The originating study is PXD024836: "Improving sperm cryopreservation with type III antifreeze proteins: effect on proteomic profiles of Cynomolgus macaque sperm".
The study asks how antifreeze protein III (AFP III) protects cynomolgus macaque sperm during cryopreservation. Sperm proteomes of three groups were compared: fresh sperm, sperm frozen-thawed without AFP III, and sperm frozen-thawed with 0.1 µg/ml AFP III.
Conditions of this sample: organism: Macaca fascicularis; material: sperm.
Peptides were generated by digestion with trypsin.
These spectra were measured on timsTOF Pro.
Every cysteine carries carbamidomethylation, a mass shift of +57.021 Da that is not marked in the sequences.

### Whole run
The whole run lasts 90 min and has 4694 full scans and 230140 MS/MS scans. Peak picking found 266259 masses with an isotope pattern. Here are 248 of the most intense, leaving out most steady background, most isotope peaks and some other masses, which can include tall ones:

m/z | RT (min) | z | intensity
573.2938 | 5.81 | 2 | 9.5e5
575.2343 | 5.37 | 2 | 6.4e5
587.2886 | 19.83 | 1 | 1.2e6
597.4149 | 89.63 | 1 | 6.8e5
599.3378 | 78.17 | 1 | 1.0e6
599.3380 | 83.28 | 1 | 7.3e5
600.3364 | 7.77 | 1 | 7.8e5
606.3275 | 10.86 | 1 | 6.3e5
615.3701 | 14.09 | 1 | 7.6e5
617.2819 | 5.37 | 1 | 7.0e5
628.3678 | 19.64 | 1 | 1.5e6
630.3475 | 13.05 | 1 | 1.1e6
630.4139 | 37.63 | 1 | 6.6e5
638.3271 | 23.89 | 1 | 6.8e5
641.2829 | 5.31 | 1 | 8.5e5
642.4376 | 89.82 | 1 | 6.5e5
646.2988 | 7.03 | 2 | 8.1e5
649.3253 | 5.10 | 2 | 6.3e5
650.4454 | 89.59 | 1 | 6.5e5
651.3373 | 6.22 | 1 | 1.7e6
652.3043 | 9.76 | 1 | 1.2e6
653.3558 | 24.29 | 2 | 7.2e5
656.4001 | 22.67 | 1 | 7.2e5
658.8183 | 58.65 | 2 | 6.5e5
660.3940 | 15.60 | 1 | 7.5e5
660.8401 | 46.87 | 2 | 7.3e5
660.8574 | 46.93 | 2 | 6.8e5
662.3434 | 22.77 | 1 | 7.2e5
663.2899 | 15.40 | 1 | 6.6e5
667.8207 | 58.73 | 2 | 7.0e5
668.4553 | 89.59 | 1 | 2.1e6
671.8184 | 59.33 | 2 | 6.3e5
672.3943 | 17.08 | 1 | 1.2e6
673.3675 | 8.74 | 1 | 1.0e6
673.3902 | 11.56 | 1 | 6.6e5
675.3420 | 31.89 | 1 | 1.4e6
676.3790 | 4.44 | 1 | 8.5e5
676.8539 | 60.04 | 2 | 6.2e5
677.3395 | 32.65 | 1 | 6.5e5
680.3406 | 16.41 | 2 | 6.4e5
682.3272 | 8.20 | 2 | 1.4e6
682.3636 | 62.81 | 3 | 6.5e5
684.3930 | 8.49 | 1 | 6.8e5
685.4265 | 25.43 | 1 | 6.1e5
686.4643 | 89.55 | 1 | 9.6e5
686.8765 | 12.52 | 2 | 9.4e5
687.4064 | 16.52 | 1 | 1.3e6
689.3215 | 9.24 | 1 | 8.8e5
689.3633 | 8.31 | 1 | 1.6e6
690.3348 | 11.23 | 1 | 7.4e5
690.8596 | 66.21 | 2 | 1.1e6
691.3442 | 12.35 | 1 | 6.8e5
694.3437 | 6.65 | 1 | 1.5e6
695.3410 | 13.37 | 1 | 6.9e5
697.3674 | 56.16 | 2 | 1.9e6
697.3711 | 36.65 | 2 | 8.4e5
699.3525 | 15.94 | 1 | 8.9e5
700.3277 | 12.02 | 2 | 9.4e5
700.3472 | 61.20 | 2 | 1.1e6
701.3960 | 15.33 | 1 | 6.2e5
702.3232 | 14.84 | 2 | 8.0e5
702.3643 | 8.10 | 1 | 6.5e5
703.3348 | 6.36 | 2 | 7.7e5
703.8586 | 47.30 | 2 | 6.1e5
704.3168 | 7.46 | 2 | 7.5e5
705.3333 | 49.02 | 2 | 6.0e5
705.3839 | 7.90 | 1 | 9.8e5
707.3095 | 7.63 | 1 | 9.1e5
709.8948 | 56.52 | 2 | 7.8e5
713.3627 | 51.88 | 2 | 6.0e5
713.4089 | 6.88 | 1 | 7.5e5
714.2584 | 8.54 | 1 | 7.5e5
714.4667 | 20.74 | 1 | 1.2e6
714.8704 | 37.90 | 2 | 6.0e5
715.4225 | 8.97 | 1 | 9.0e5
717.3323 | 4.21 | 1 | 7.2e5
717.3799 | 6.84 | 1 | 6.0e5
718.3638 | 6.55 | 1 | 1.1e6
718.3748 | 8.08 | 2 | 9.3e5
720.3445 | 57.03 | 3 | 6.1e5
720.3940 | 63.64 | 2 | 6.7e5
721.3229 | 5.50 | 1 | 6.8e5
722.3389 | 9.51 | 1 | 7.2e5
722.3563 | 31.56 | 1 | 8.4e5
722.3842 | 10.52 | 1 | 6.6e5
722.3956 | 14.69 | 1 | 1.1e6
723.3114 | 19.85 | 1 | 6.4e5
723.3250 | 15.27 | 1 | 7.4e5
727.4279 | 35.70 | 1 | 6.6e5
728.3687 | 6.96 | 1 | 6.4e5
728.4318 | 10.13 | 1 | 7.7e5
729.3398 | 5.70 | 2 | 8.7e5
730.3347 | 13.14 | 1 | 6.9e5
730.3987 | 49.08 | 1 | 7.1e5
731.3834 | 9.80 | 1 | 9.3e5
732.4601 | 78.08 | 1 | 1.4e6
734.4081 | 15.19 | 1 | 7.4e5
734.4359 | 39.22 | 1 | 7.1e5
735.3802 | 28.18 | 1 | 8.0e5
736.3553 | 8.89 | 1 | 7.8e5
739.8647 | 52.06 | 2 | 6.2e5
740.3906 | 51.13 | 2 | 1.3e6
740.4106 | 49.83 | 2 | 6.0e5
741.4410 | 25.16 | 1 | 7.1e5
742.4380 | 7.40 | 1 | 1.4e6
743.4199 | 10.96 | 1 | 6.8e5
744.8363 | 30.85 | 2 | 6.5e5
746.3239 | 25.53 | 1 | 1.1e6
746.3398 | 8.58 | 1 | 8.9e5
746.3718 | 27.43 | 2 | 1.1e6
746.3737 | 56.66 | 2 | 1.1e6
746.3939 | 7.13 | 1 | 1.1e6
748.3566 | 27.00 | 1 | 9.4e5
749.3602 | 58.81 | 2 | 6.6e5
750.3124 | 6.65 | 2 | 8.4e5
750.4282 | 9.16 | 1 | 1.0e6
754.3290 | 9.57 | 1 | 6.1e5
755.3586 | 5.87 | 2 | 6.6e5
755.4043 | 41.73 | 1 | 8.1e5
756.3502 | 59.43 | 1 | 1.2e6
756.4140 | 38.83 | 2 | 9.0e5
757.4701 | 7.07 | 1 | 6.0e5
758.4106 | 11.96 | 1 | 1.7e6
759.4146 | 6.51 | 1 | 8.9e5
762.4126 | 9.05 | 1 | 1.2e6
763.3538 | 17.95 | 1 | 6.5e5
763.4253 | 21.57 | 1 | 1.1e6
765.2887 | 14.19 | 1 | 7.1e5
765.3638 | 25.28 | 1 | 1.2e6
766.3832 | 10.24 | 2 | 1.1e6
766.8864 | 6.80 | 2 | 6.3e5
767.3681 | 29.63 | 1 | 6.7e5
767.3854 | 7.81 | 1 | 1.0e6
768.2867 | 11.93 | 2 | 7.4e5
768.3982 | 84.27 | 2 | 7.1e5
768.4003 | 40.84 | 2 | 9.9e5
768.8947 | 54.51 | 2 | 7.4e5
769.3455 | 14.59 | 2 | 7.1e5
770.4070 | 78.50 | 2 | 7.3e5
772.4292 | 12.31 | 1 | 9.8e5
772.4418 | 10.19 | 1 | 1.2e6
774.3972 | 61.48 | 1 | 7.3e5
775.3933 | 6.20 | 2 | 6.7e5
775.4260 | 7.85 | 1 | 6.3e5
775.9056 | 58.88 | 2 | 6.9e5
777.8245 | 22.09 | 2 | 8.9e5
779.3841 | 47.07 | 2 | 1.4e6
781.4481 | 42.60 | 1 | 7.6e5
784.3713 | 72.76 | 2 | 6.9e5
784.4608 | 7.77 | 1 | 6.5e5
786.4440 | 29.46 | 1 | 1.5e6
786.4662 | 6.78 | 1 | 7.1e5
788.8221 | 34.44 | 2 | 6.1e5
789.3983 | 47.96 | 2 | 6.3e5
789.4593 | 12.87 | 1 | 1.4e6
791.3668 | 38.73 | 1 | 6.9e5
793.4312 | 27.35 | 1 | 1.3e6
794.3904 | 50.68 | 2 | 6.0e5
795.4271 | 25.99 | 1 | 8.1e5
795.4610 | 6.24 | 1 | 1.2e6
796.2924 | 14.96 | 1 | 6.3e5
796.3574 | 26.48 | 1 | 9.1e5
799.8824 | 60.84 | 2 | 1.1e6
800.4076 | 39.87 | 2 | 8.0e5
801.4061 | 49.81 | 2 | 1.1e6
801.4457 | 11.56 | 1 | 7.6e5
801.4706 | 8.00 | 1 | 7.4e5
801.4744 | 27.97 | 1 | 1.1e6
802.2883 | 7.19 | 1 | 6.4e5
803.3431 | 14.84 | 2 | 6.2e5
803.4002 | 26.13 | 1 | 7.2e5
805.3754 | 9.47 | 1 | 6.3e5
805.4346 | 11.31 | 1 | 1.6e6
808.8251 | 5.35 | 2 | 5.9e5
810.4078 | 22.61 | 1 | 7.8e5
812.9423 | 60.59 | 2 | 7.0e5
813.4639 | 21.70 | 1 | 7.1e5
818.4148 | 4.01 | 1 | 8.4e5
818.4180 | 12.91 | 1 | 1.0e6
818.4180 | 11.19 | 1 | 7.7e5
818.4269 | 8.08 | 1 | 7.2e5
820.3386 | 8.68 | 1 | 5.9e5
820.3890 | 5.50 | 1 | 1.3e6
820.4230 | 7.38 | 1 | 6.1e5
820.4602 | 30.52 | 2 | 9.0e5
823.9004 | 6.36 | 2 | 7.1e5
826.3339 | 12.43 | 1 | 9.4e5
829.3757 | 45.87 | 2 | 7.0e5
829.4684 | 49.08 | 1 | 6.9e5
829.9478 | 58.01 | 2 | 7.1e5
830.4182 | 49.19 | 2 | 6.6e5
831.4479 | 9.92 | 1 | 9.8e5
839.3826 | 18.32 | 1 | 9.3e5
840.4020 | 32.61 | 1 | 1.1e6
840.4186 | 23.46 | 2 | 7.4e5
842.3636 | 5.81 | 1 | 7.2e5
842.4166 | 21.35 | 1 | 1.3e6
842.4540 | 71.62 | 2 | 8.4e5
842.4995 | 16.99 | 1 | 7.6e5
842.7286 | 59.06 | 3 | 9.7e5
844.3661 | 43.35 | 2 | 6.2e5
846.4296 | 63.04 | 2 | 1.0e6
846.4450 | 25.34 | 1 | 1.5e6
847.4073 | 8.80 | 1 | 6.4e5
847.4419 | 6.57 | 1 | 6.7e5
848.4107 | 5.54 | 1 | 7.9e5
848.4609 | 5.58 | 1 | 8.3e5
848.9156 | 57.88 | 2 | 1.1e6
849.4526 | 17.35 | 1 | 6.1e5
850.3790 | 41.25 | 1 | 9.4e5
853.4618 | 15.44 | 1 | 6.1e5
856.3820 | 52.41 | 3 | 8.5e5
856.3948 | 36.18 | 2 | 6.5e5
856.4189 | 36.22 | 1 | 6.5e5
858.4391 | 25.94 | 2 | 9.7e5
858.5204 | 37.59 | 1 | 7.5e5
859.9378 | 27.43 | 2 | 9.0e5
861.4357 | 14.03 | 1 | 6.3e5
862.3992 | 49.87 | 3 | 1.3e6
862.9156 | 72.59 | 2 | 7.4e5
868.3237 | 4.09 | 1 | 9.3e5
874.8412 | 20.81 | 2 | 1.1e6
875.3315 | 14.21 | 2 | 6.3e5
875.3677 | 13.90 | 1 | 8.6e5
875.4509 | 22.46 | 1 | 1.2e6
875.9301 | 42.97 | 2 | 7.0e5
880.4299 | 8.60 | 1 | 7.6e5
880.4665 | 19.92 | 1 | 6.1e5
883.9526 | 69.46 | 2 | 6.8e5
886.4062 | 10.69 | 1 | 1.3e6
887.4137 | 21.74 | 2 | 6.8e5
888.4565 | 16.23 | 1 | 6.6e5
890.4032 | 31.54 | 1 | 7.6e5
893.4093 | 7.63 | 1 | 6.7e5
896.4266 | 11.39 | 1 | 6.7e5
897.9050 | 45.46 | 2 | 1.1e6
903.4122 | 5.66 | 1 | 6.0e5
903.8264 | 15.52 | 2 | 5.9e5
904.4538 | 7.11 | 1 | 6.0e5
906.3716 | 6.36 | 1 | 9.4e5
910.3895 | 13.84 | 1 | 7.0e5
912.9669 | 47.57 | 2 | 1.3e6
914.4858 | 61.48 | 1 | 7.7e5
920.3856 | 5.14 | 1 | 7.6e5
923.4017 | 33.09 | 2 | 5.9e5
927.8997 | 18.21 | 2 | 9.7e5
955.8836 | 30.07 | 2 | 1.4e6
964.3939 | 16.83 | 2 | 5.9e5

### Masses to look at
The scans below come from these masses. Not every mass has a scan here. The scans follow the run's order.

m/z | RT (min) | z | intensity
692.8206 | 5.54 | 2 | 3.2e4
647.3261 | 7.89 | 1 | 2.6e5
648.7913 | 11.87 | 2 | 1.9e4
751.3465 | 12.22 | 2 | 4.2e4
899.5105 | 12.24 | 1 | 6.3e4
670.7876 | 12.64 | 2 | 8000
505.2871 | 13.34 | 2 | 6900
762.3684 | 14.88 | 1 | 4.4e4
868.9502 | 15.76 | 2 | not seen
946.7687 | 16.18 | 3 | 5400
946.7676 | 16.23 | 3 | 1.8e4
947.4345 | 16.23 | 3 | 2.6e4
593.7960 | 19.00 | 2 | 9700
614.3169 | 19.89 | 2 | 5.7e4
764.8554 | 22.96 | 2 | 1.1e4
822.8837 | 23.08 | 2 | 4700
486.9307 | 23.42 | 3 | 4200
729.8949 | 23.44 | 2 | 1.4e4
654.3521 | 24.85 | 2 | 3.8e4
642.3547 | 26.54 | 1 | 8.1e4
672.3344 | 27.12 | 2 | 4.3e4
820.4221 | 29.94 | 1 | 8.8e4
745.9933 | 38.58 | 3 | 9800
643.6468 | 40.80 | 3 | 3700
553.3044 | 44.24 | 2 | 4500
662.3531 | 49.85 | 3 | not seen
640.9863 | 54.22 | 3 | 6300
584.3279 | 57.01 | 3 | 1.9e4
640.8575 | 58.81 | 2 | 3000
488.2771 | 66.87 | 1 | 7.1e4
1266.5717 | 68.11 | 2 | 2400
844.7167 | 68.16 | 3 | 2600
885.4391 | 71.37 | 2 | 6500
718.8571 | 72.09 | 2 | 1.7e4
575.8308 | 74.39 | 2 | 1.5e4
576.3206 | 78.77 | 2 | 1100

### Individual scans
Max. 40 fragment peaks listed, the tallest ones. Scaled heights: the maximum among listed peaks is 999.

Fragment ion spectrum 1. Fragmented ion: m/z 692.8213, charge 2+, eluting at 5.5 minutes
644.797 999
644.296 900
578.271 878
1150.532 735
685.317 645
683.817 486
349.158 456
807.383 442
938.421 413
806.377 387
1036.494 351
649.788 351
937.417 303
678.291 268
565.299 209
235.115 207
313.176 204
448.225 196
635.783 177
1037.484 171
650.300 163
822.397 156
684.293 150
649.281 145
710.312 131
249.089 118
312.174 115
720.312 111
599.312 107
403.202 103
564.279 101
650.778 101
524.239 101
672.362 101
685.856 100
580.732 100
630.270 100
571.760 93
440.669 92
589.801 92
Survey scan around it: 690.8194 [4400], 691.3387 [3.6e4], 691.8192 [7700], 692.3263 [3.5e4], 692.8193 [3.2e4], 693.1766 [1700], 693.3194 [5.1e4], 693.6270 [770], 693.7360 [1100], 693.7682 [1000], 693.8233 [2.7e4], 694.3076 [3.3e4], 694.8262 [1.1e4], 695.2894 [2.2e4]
Peak assignments:
312.174 → y2+
578.271 → y4+
806.377 → y6+
937.417 → y7+
1036.494 → y8+
1150.532 → y9+
644.296 → y10++
235.115 → b2+
349.158 → b3+
448.225 → b4+
807.383 → b7+
635.783 → y10-NH3++
683.817 → precursor-H2O++
644.797 → y10++ iso1
Sequence: PHNVMIDHEHR (prob. 99%)

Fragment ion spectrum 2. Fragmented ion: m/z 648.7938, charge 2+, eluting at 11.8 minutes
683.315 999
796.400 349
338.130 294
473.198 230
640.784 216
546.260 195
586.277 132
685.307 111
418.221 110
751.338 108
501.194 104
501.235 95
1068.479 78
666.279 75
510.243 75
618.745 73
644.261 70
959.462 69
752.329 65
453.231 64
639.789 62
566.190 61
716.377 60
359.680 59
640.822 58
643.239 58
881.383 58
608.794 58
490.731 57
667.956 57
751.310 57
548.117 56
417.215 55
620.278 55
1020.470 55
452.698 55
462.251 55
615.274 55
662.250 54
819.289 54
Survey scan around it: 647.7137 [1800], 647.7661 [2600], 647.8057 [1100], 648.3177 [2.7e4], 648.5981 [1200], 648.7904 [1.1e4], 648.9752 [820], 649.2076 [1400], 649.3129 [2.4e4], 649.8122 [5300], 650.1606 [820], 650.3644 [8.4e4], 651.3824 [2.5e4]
Peak assignments:
417.215 → y3+
546.260 → y4+
683.315 → y5+
796.400 → y6+
959.462 → y7+
338.130 → b3+
501.194 → b4+
751.338 → b6+
666.279 → y5-NH3+
473.198 → a4+
639.789 → precursor-H2O++
Sequence: [-17.0265]-QPEYIHEQNR (prob. 99%)

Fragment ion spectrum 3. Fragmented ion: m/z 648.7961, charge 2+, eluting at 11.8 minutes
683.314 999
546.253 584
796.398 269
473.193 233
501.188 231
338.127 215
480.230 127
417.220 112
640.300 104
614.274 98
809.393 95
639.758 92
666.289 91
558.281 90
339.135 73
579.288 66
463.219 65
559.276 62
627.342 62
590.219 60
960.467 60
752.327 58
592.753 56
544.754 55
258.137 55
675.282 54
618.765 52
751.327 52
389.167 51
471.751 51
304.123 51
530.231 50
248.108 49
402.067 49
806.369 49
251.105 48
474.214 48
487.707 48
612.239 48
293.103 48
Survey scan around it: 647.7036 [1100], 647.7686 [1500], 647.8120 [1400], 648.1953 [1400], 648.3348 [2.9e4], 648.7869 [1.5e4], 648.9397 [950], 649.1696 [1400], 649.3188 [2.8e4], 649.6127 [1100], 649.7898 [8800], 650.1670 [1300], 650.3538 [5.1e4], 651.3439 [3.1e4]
Same precursor as scan 2 and at about the same time. Shared peaks include that scan's b3+, b4+, b6+, y3+, y4+, y5+ and y6+.
Peak assignments:
417.220 → y3+
546.253 → y4+
683.314 → y5+
796.398 → y6+
480.230 → y7++
544.754 → y8++
338.127 → b3+
501.188 → b4+
614.274 → b5+
751.327 → b6+
666.289 → y5-NH3+
640.300 → internal PEYIH
Sequence: [-17.0265]-QPEYIHEQNR (prob. 99%)

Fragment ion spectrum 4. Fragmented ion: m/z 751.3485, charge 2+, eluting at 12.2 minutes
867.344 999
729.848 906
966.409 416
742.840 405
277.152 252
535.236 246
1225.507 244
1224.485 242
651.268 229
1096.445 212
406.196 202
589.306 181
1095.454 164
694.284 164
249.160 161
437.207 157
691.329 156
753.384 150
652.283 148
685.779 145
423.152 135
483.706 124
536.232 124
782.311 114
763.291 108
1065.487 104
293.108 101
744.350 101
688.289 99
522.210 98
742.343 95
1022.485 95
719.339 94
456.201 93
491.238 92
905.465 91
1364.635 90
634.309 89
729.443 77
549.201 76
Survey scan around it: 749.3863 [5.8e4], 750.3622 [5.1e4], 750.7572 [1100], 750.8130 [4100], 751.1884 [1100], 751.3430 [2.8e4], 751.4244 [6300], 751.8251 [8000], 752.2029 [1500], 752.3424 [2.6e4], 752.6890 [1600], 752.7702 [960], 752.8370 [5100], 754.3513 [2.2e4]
Peak assignments:
491.238 → y4+
651.268 → y5+
277.152 → b2+
406.196 → b3+
535.236 → b4+
634.309 → b5+
249.160 → a2+
Sequence: LYEEVSKCENTK via the M+2 peak (prob. 99%)

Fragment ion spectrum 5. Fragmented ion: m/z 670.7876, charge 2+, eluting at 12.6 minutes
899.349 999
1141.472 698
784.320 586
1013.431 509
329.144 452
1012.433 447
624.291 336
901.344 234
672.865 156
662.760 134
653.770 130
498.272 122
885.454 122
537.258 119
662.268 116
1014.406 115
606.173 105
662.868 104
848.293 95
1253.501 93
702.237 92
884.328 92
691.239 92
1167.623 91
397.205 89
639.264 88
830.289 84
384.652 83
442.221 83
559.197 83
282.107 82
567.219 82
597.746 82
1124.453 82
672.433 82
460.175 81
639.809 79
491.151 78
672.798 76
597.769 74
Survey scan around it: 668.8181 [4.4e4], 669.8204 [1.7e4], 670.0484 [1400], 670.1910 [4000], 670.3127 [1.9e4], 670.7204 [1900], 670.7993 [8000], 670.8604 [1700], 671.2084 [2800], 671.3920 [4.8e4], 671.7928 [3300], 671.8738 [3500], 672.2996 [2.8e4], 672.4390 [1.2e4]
Peak assignments:
537.258 → y4+
624.291 → y5+
784.320 → y6+
899.349 → y7+
1012.433 → y8+
1141.472 → y9+
329.144 → b3+
442.221 → b4+
1124.453 → y9-NH3+
901.344 → b8-NH3+
662.268 → precursor-NH3++
491.151 → internal CSNE
1013.431 → y8+ iso1
Sequence: AQEIDCSNEFK (prob. 99%)

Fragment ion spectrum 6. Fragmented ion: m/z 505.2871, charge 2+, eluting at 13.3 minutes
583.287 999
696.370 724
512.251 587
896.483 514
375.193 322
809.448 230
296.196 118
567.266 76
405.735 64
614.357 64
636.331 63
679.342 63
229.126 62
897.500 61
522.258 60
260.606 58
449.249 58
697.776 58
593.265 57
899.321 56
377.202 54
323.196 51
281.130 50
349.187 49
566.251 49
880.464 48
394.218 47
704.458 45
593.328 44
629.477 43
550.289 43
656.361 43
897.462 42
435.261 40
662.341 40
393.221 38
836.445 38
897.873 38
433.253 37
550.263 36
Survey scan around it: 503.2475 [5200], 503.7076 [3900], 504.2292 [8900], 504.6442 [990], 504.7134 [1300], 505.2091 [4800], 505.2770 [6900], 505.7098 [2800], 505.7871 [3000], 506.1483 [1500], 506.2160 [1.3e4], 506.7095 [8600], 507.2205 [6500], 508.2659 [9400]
Peak assignments:
375.193 → y3+
512.251 → y4+
583.287 → y5+
696.370 → y6+
809.448 → y7+
896.483 → y8+
679.342 → y6-NH3+
296.196 → b3-H2O+
393.221 → internal LAHA
Sequence: LSLLAHAER (prob. 99%)

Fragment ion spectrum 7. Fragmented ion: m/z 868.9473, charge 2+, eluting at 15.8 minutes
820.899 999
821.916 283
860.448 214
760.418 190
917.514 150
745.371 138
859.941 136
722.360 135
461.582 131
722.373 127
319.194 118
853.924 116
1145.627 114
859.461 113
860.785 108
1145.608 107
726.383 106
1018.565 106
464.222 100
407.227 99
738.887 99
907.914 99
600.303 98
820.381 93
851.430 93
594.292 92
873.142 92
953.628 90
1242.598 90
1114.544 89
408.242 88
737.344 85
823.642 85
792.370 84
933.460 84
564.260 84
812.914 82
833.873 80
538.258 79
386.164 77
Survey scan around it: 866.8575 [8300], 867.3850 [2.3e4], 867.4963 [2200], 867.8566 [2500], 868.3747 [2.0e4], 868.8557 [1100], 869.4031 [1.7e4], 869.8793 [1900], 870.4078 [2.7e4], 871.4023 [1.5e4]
Peak assignments:
319.194 → y3+
917.514 → y9+
1018.565 → y10+
820.381 → b7+
933.460 → b8+
1145.627 → b10+
745.371 → b14++
738.887 → y14-H2O++
564.260 → b5-H2O+
859.941 → precursor-H2O++
860.448 → precursor-NH3++
Sequence: LEHTTHTLLVGESATK (prob. 65%)

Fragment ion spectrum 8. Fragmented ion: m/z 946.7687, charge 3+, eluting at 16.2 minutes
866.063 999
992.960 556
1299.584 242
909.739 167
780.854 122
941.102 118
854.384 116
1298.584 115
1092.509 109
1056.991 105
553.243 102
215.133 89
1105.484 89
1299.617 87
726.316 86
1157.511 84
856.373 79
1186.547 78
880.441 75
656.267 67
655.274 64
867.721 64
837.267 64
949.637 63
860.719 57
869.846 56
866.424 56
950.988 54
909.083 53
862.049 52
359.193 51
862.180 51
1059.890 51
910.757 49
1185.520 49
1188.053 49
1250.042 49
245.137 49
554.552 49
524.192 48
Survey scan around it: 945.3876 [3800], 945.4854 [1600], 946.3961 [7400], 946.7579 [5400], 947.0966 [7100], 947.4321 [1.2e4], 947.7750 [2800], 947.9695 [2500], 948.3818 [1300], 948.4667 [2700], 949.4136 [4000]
Peak assignments:
1105.484 → y10+
553.243 → y10++
780.854 → y14++
992.960 → y18++
1056.991 → y19++
1092.509 → y20++
1250.042 → y23++
1298.584 → y24++
866.063 → y24+++
854.384 → b8+
941.102 → precursor-NH3+++
359.193 → internal ETK
Sequence: LEPEGEAQPQAQPETKPEGT[-18.0106]AM[+15.9949]QMSR (prob. 10%); else LEPEGEAQPQAQPETKPEGT[-18.0106]AMQM[+15.9949]SR (prob. 10%); else LEPEGEAQPQAQPETKPEGTAMQM[+15.9949]S[-18.0106]R (prob. 5%); else LEPEGEAQPQAQPETKPE[-18.0106]GTAMQM[+15.9949]SR (prob. 5%)
The site of the modification is ambiguous.

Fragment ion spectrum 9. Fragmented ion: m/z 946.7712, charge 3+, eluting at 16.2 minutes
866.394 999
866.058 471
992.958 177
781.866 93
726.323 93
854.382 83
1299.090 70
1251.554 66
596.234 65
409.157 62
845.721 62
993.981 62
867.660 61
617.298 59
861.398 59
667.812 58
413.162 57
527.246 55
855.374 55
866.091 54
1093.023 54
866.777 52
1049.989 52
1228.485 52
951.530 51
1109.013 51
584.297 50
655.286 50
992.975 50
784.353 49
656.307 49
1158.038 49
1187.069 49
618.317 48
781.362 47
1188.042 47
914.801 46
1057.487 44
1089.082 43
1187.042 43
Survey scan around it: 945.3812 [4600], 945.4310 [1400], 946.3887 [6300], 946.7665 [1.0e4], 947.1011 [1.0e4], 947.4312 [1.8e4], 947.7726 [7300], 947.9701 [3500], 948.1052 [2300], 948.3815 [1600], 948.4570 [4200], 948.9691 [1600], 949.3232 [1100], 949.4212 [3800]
Peak assignments:
1251.554 → y11+
667.812 → y12++
992.958 → y18++
866.058 → y24+++
655.286 → b6+
726.323 → b7+
854.382 → b8+
866.394 → y24+++ iso1
Sequence: LEPEGEAQPQAQPET[-18.0106]KPEGTAMQM[+15.9949]SR (prob. 20%); else LEPEGEAQPQAQPETKPEGT[-18.0106]AMQM[+15.9949]SR (prob. 5%); else LEPEGEAQPQAQPETKPE[-18.0106]GTAM[+15.9949]QMSR (prob. 5%)
The site of the modification is ambiguous.

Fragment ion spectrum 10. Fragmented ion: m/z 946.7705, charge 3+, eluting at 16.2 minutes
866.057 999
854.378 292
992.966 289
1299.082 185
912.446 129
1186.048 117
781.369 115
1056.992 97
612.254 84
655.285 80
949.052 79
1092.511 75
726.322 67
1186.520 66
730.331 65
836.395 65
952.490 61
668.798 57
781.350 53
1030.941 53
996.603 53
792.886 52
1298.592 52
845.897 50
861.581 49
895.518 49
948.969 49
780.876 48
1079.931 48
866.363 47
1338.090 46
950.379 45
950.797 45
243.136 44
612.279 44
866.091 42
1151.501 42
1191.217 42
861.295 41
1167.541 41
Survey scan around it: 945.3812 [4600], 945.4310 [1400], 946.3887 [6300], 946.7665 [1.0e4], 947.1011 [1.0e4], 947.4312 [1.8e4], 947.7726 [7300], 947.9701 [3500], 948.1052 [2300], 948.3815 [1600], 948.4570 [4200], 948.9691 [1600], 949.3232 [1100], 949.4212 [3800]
Peak assignments:
780.876 → y14++
992.966 → y18++
1056.992 → y19++
1092.511 → y20++
1298.592 → y24++
866.057 → y24+++
243.136 → b2+
655.285 → b6+
726.322 → b7+
854.378 → b8+
836.395 → b8-H2O+
Sequence: LEPEGEAQPQAQPET[-18.0106]KPEGTAM[+15.9949]QMSR (prob. 10%); else LEPEGEAQPQAQPETKPEGT[-18.0106]AM[+15.9949]QMSR (prob. 10%); else LEPEGEAQPQAQPETKPEGT[-18.0106]AMQM[+15.9949]SR (prob. 5%); else LEPEGEAQPQAQPETKPEGTAM[+15.9949]QMS[-18.0106]R (prob. 5%)
The site of the modification is ambiguous.

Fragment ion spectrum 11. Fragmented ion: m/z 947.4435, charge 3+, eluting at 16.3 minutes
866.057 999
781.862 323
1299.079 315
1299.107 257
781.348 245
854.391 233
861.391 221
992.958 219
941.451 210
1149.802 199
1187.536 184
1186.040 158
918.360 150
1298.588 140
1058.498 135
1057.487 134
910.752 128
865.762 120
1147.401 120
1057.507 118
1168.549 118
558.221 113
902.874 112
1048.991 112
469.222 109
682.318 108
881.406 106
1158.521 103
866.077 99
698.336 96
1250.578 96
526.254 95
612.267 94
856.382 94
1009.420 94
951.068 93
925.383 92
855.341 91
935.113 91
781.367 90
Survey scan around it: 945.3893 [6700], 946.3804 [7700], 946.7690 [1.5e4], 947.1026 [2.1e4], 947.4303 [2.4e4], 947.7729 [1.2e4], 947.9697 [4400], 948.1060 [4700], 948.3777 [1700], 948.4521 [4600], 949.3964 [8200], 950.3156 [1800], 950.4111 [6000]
Peak assignments:
881.406 → y8+
781.862 → y14++
469.222 → b4+
526.254 → b5+
854.391 → b8+
1048.991 → y19-H2O++
941.451 → precursor-H2O+++
Sequence: LEPEGEAQPQAQPETKPEGTAMQMSR (prob. 60%)

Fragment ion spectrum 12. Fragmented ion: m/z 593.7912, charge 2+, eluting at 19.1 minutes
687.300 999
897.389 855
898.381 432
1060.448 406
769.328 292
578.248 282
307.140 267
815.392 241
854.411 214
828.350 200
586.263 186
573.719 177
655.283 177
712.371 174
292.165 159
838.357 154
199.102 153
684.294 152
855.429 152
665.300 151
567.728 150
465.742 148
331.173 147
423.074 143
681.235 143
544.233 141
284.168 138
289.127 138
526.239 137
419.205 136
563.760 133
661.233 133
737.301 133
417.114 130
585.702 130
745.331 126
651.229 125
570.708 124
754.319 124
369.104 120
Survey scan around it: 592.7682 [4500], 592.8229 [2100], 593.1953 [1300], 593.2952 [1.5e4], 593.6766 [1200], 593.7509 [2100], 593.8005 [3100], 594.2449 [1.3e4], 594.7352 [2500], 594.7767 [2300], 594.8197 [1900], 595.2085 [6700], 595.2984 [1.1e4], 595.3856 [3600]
Peak assignments:
687.300 → y6+
815.392 → y7+
712.371 → b6+
Sequence: [-17.0265]-QFIKPDGENR (prob. 90%)

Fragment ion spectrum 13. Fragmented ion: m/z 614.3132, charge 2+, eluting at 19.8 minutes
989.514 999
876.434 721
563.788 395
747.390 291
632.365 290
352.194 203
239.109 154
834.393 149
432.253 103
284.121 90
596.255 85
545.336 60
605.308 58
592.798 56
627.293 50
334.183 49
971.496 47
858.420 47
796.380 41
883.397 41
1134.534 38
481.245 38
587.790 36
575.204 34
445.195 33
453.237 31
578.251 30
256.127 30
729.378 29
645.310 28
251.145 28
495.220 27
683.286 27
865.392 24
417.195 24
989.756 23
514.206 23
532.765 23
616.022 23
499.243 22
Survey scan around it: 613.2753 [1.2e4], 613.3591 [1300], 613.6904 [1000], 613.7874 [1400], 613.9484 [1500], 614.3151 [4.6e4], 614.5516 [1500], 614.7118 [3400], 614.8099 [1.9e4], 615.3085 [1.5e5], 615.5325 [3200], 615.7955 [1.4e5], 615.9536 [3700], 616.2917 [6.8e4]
Peak assignments:
432.253 → y4+
545.336 → y5+
632.365 → y6+
747.390 → y7+
876.434 → y8+
989.514 → y9+
563.788 → y10++
239.109 → b2+
352.194 → b3+
596.255 → b5+
683.286 → b6+
796.380 → b7+
883.397 → b8+
729.378 → y7-H2O+
858.420 → y8-H2O+
971.496 → y9-H2O+
334.183 → b3-H2O+
578.251 → b5-H2O+
865.392 → b8-H2O+
605.308 → precursor-H2O++
251.145 → internal HL
Sequence: THLEDSLSLGR (prob. 99%)

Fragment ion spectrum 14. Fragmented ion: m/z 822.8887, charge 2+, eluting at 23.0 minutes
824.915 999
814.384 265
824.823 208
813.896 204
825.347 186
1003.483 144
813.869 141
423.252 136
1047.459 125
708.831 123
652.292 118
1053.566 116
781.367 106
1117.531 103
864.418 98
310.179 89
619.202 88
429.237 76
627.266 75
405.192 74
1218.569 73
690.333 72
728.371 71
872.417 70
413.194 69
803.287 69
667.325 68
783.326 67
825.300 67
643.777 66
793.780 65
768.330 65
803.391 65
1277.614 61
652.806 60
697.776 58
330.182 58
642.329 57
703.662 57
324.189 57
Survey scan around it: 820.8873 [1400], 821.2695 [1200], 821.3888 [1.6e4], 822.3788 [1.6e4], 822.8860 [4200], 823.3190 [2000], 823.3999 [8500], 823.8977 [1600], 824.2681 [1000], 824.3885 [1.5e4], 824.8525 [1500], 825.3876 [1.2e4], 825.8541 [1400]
Peak assignments:
310.179 → y2+
423.252 → y3+
667.325 → y5+
781.367 → y6+
1047.459 → y8+
652.292 → y10++
708.831 → y11++
864.418 → b7+
643.777 → y10-NH3++
324.189 → b3-H2O+
813.896 → precursor-H2O++
814.384 → precursor-NH3++
Sequence: EVLQQHENEDIYK (prob. 99%)

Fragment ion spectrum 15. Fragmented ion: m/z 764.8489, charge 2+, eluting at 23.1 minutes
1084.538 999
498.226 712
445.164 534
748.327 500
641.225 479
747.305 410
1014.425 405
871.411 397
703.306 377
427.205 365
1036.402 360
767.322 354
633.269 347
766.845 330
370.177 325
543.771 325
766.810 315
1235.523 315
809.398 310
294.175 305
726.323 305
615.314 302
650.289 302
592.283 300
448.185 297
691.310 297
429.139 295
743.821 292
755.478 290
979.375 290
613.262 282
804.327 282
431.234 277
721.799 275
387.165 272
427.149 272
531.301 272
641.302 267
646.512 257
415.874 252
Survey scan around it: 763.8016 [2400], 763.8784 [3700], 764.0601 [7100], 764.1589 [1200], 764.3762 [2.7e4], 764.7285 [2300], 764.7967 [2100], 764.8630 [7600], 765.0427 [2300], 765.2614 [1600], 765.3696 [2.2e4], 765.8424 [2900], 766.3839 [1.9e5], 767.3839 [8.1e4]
Peak assignments:
431.234 → y3+
1084.538 → y9+
445.164 → b4+
1235.523 → b11+
641.302 → y11-H2O++
427.149 → b4-H2O+
Sequence: DNTNPNDEVVHFK (prob. 30%)

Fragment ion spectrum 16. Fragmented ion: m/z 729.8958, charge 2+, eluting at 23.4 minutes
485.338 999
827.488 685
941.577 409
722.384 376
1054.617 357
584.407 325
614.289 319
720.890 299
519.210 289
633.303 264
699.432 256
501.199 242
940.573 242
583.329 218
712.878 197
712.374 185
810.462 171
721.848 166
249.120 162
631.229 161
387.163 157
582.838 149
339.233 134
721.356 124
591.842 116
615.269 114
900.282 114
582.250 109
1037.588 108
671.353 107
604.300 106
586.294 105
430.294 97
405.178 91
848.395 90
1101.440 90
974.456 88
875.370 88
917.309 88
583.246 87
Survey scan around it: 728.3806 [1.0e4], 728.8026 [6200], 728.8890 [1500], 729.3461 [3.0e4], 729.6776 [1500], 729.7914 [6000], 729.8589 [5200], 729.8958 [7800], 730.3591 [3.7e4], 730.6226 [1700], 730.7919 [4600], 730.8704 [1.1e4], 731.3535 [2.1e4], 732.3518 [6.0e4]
Peak assignments:
485.338 → y4+
584.407 → y5+
699.432 → y6+
827.488 → y7+
940.573 → y8+
1054.617 → y9+
591.842 → y10++
405.178 → b3+
519.210 → b4+
875.370 → b7+
974.456 → b8+
810.462 → y7-NH3+
1037.588 → y9-NH3+
582.838 → y10-H2O++
583.329 → y10-NH3++
387.163 → b3-H2O+
501.199 → b4-H2O+
614.289 → b5-H2O+
615.269 → b5-NH3+
249.120 → a2+
720.890 → precursor-H2O++
339.233 → internal PLK
Sequence: EFQNIQDVPLKK (prob. 99%)

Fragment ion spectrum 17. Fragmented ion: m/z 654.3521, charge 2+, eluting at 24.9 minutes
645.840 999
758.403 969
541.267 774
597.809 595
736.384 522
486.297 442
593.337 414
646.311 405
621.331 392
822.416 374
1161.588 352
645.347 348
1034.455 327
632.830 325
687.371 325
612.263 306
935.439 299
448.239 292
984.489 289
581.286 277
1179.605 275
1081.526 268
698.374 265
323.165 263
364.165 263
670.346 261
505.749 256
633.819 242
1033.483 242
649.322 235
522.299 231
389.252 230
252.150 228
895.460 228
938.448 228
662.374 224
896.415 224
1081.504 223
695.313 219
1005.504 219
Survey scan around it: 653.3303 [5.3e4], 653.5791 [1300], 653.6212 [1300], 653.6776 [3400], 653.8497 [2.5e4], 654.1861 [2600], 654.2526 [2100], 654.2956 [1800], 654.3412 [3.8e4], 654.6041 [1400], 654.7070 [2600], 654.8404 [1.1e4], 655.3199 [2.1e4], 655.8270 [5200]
Peak assignments:
389.252 → y3+
486.297 → y4+
687.371 → y6+
758.403 → y7+
895.460 → y8+
448.239 → y8++
505.749 → y9++
1081.526 → y10+
541.267 → y10++
597.809 → y11++
621.331 → b6+
822.416 → b8+
1033.483 → b10+
1161.588 → b11+
670.346 → y6-NH3+
593.337 → a6+
1005.504 → a10+
645.347 → precursor-H2O++
645.840 → precursor-NH3++
Sequence: LLADHANSPNKK (prob. 99%)

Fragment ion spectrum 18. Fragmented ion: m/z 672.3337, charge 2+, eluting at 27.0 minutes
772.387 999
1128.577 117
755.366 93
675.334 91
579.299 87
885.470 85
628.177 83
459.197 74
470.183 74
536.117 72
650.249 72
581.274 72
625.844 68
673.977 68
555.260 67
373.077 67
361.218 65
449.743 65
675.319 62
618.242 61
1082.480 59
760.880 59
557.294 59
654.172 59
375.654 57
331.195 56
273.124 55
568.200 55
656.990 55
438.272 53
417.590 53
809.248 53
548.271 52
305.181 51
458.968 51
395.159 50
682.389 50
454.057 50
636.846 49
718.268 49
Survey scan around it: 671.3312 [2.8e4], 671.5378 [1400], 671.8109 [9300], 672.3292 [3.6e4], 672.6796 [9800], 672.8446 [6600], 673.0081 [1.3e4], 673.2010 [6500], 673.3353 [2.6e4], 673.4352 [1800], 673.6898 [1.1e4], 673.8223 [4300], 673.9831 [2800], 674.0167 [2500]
Peak assignments:
361.218 → y3+
675.334 → y6+
772.387 → y7+
885.470 → y8+
1128.577 → y10+
273.124 → b3+
459.197 → b4+
755.366 → y7-NH3+
555.260 → b5-NH3+
Sequence: SQGWLPQEGSVR (prob. 99%)

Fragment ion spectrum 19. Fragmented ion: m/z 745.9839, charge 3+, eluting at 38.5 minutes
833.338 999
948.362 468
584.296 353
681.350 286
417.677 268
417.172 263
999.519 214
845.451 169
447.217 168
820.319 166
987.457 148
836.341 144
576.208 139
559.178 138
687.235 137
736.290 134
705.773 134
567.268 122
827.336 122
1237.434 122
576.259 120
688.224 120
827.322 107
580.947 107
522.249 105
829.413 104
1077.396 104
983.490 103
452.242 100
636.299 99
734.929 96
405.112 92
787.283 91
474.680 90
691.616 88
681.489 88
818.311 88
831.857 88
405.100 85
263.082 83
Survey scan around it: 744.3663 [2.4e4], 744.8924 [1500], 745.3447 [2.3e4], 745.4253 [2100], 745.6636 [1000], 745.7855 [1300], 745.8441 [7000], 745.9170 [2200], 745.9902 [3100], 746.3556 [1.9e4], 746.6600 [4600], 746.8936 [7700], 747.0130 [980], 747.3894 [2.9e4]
Peak assignments:
447.217 → y4+
576.259 → y5+
736.290 → y6+
833.338 → y7+
417.172 → y7++
948.362 → y8+
474.680 → y8++
1077.396 → y9+
1237.434 → y10+
584.296 → b5+
681.350 → b6+
999.519 → b8+
818.311 → y13-NH3++
452.242 → b4-H2O+
567.268 → b5-NH3+
687.235 → internal PCEGEN
820.319 → internal PFK[+43.0058]CED
417.677 → y7++ iso1
Sequence: LLNENPFK[+43.0058]CEDPCEGENK (prob. 90%)

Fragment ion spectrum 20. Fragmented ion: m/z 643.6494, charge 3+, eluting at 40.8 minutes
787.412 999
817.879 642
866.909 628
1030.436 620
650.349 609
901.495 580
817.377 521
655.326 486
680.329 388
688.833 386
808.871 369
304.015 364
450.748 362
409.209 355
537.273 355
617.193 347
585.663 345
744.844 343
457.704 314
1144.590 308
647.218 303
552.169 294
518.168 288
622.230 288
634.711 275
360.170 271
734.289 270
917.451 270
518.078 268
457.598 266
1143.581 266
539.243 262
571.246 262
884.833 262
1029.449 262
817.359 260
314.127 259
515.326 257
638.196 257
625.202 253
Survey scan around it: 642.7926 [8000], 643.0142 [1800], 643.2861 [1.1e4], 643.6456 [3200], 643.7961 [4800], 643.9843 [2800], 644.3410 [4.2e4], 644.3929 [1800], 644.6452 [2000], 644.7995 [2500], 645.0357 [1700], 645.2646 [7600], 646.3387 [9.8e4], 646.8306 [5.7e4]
Peak assignments:
409.209 → y3+
537.273 → y4+
650.349 → y5+
787.412 → y6+
450.748 → y7++
1143.581 → y9+
817.377 → y13++
866.909 → y14++
655.326 → b6+
1029.449 → b9+
808.871 → y13-NH3++
817.879 → y13++ iso1
1144.590 → y9+ iso1
Sequence: PVVEETMQDIHLQYAR (prob. 90%)

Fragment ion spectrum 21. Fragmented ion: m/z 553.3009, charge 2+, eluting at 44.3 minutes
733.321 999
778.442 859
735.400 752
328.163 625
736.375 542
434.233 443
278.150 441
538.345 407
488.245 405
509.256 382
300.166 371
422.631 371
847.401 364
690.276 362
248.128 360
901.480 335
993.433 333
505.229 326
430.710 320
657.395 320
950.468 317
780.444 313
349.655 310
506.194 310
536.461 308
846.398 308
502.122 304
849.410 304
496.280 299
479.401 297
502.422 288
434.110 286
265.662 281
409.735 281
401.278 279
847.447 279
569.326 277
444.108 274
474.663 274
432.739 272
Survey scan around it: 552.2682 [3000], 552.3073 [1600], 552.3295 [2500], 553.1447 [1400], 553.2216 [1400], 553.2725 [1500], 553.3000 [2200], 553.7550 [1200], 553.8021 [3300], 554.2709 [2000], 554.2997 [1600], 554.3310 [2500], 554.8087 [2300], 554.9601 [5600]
Peak assignments: no assignments
Sequence: no reliable match

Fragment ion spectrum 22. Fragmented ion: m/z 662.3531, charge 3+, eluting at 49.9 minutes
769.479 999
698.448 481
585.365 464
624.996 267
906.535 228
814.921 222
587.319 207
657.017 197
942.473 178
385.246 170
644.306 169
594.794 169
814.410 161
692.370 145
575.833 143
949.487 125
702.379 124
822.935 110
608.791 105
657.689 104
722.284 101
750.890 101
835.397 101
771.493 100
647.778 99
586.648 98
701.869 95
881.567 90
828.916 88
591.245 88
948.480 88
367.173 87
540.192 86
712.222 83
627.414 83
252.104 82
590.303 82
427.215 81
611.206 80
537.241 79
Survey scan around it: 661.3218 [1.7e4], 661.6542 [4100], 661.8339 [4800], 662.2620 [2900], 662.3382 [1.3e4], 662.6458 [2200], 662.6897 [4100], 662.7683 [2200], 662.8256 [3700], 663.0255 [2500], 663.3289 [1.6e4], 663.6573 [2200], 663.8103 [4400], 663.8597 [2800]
Peak assignments:
585.365 → y5+
698.448 → y6+
769.479 → y7+
385.246 → y7++
906.535 → y8+
575.833 → y10++
701.869 → y12++
822.935 → y14++
586.648 → y15+++
835.397 → b7+
948.480 → b8+
608.791 → b10++
644.306 → b11++
814.410 → y14-NH3++
252.104 → internal NH
Sequence: LNIQNHDIMHAIISPLR (prob. 90%)

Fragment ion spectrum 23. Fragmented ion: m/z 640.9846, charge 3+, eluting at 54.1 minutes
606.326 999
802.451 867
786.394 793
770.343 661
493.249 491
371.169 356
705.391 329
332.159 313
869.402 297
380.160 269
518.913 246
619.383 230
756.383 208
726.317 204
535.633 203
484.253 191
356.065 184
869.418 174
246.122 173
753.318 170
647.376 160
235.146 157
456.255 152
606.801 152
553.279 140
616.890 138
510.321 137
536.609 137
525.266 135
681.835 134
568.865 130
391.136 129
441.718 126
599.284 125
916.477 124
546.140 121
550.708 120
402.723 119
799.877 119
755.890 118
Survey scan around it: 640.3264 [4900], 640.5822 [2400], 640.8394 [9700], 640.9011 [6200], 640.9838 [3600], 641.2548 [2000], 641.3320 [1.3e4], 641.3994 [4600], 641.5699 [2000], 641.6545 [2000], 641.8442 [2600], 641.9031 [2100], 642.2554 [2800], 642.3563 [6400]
Peak assignments:
380.160 → y3+
493.249 → y4+
606.326 → y5+
705.391 → y6+
802.451 → y7+
916.477 → y8+
786.394 → y14++
332.159 → b3-H2O+
371.169 → internal PLC
484.253 → internal PLCI
510.321 → internal PVLLS
647.376 → internal PVLLSH
Sequence: YSVPLCIDGNPVLLSHH (prob. 90%)

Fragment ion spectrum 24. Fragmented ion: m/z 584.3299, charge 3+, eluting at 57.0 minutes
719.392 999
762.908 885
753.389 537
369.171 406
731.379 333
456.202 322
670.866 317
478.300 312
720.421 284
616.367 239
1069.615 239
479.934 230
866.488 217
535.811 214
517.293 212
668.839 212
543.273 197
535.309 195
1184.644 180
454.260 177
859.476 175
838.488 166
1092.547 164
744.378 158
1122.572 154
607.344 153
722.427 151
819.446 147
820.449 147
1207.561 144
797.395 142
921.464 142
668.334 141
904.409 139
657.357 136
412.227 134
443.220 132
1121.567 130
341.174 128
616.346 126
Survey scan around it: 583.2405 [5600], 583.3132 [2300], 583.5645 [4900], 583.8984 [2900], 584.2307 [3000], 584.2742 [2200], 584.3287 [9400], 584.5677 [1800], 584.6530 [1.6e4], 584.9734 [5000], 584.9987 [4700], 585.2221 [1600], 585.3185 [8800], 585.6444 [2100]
Peak assignments:
517.293 → y5+
616.367 → y6+
731.379 → y7+
859.476 → y8+
1069.615 → y10+
535.309 → y10++
1184.644 → y11+
670.866 → y13++
719.392 → y14++
479.934 → y14+++
762.908 → y15++
819.446 → y16++
369.171 → internal PGVD
454.260 → internal DPLK
535.811 → y10++ iso1
Sequence: ILSPGVDPLKDVEALGK (prob. 99%)

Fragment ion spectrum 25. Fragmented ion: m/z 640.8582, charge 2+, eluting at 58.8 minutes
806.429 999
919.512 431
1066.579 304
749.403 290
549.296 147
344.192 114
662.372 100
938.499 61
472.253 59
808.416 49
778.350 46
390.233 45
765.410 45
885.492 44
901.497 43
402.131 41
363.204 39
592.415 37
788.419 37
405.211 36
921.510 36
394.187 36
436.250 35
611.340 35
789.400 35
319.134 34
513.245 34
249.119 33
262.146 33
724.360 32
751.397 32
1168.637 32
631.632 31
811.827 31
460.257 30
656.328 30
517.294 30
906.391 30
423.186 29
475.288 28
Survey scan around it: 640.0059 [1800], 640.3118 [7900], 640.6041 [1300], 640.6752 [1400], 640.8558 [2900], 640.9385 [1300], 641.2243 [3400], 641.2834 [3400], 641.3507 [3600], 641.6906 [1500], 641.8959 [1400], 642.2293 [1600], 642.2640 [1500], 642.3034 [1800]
Peak assignments:
262.146 → y2+
549.296 → y5+
662.372 → y6+
749.403 → y7+
806.429 → y8+
919.512 → y9+
460.257 → y9++
1066.579 → y10+
475.288 → b4+
788.419 → y8-H2O+
789.400 → y8-NH3+
901.497 → y9-H2O+
344.192 → b3-H2O+
249.119 → internal TF
405.211 → internal FLGS
Sequence: LTFLGSLSSLSR (prob. 99%)

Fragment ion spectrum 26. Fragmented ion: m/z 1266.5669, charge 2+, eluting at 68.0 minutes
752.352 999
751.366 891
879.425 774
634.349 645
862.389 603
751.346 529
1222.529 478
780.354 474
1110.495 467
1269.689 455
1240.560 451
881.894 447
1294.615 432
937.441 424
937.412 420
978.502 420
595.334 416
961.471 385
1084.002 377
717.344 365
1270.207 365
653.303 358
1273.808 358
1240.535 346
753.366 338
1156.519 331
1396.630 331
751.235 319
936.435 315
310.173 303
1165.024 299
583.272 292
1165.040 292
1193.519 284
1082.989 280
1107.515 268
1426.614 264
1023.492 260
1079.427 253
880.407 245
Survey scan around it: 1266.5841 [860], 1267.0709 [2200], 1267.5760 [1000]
Peak assignments:
310.173 → y2+
751.366 → y6+
936.435 → y8+
1023.492 → y9+
1110.495 → y10+
1082.989 → y19++
780.354 → b7+
879.425 → b8+
978.502 → b9+
1107.515 → b10+
862.389 → y7-NH3+
1222.529 → y11-NH3+
752.352 → a7+
Sequence: GFYPSDIVVEWESSGQPENTYK (prob. 90%)

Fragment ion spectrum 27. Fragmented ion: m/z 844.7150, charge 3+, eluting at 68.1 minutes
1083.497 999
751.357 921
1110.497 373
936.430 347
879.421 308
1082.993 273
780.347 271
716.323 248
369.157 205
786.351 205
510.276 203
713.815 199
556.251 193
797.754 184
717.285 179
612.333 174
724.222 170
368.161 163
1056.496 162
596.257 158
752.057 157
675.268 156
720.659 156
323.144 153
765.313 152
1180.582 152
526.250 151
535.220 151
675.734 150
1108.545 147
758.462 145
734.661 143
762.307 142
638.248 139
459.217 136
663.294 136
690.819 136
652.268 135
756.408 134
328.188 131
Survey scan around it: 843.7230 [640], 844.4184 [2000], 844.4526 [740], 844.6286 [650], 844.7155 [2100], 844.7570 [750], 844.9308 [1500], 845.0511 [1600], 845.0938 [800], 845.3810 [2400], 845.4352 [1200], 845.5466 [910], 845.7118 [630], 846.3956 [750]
Same neutral mass as scan 26, in a different charge state and at about the same time. Recurring here: that scan's b7+, b8+, y6+, y8+, y10+ and y19++.
Peak assignments:
751.357 → y6+
936.430 → y8+
1110.497 → y10+
1082.993 → y19++
368.161 → b3+
780.347 → b7+
879.421 → b8+
Sequence: GFYPSDIVVEWESSGQPENTYK (prob. 90%)

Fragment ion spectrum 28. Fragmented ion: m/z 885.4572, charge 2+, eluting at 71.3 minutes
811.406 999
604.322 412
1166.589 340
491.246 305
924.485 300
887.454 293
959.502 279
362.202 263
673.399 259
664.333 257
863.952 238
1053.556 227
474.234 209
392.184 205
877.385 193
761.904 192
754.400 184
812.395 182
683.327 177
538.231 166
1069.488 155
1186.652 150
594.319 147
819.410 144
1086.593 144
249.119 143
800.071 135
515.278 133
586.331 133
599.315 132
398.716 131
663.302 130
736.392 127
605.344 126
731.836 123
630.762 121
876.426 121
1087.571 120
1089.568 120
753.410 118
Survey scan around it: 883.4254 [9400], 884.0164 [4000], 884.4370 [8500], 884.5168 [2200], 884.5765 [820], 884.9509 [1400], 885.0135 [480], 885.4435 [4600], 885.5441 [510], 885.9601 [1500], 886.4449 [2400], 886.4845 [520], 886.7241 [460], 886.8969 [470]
Peak assignments:
392.184 → y3+
664.333 → y5+
811.406 → y6+
924.485 → y7+
1166.589 → y9+
249.119 → b2+
362.202 → b3+
491.246 → b4+
604.322 → b5+
959.502 → b8+
812.395 → b13++
Sequence: TFIEINQIFTK[+43.0058]MNK (prob. 85%)

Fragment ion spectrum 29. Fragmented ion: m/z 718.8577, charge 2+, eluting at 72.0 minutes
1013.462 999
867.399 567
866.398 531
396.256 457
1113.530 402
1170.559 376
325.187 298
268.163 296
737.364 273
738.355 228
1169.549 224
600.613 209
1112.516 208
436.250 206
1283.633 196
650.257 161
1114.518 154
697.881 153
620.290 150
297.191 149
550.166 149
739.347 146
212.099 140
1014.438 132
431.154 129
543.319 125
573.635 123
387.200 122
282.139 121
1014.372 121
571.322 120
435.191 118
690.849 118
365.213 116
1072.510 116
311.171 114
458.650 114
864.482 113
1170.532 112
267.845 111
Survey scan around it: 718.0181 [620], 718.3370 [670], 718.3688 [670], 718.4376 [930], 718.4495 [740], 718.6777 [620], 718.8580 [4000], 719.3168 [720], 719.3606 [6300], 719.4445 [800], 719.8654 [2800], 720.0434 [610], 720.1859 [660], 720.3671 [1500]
Peak assignments:
1072.510 → y9+
1169.549 → y10+
268.163 → b3+
365.213 → b4+
436.250 → b5+
Sequence: GPLPAEDPAREER (prob. 90%)

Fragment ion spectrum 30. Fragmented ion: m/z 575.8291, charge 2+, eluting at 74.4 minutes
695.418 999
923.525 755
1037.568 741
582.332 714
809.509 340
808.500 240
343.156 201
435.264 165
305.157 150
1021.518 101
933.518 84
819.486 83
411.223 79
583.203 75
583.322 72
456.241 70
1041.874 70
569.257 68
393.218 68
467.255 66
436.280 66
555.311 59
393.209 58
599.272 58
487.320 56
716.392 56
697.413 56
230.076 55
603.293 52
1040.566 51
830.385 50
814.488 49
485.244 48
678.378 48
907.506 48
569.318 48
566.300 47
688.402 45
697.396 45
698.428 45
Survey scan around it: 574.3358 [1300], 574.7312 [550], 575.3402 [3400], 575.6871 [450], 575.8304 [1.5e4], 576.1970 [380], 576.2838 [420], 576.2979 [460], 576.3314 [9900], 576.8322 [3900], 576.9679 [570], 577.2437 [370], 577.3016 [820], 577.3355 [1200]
Peak assignments:
435.264 → y3+
582.332 → y4+
695.418 → y5+
808.500 → y6+
923.525 → y7+
1037.568 → y8+
343.156 → b3+
456.241 → b4+
569.318 → b5+
716.392 → b6+
305.157 → y2-NH3+
230.076 → internal ND
487.320 → internal ILFL
Sequence: INDILFLFR (prob. 99%)

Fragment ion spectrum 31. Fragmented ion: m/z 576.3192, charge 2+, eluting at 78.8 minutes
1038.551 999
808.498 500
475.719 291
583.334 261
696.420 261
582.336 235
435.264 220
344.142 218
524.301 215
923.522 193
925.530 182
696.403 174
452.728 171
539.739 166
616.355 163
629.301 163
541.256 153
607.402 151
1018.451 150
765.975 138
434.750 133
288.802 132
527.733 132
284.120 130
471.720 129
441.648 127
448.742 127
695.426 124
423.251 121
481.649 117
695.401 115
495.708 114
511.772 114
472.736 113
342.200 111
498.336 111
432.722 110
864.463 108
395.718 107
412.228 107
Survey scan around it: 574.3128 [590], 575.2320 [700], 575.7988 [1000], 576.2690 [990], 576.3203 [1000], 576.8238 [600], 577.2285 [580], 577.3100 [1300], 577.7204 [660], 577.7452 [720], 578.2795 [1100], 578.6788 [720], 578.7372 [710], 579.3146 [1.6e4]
Relative to scan 30, the neutral mass is about 0.98 Da heavier. Recurring here: that scan's y3+, y4+, y5+, y6+ and y7+. Shifted by that mass: that scan's b3+ to 344.142, y8+ to 1038.551.
Peak assignments:
435.264 → y3+
582.336 → y4+
695.426 → y5+
808.498 → y6+
923.522 → y7+
1038.551 → y8+
344.142 → b3+
342.200 → internal DIL
Sequence: IN[+0.9840]DILFLFR (prob. 99%)

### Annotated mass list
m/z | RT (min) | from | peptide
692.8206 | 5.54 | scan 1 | PHNVMIDHEHR
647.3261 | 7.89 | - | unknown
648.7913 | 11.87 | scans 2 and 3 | [-17.0265]-QPEYIHEQNR
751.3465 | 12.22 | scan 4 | LYEEVSKCENTK via the M+2 peak
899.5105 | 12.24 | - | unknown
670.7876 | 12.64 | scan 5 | AQEIDCSNEFK
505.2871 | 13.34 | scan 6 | LSLLAHAER
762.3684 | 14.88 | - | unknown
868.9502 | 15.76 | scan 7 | LEHTTHTLLVGESATK (uncertain)
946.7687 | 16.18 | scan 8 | LEPEGEAQPQAQPETKPEGT[-18.0106]AM[+15.9949]QMSR (only a guess)
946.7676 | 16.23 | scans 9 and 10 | LEPEGEAQPQAQPET[-18.0106]KPEGTAMQM[+15.9949]SR (only a guess)
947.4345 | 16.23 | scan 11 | LEPEGEAQPQAQPETKPEGTAMQMSR (uncertain)
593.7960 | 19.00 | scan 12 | [-17.0265]-QFIKPDGENR
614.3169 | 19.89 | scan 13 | THLEDSLSLGR
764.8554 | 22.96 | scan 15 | DNTNPNDEVVHFK (only a guess)
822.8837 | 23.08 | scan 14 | EVLQQHENEDIYK
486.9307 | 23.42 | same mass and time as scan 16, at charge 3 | EFQNIQDVPLKK
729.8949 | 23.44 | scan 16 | EFQNIQDVPLKK
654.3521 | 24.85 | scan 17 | LLADHANSPNKK
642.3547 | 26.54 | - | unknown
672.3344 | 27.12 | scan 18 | SQGWLPQEGSVR
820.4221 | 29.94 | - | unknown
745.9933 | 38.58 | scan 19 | LLNENPFK[+43.0058]CEDPCEGENK
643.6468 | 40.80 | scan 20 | PVVEETMQDIHLQYAR
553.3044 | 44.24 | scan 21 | unknown
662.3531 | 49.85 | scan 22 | LNIQNHDIMHAIISPLR
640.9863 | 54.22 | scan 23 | YSVPLCIDGNPVLLSHH
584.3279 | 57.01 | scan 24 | ILSPGVDPLKDVEALGK
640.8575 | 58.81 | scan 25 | LTFLGSLSSLSR
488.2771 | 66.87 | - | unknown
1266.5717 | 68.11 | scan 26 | GFYPSDIVVEWESSGQPENTYK
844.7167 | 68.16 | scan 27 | GFYPSDIVVEWESSGQPENTYK
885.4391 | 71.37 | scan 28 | TFIEINQIFTK[+43.0058]MNK
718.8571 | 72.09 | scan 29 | GPLPAEDPAREER
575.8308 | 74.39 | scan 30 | INDILFLFR
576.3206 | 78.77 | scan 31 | IN[+0.9840]DILFLFR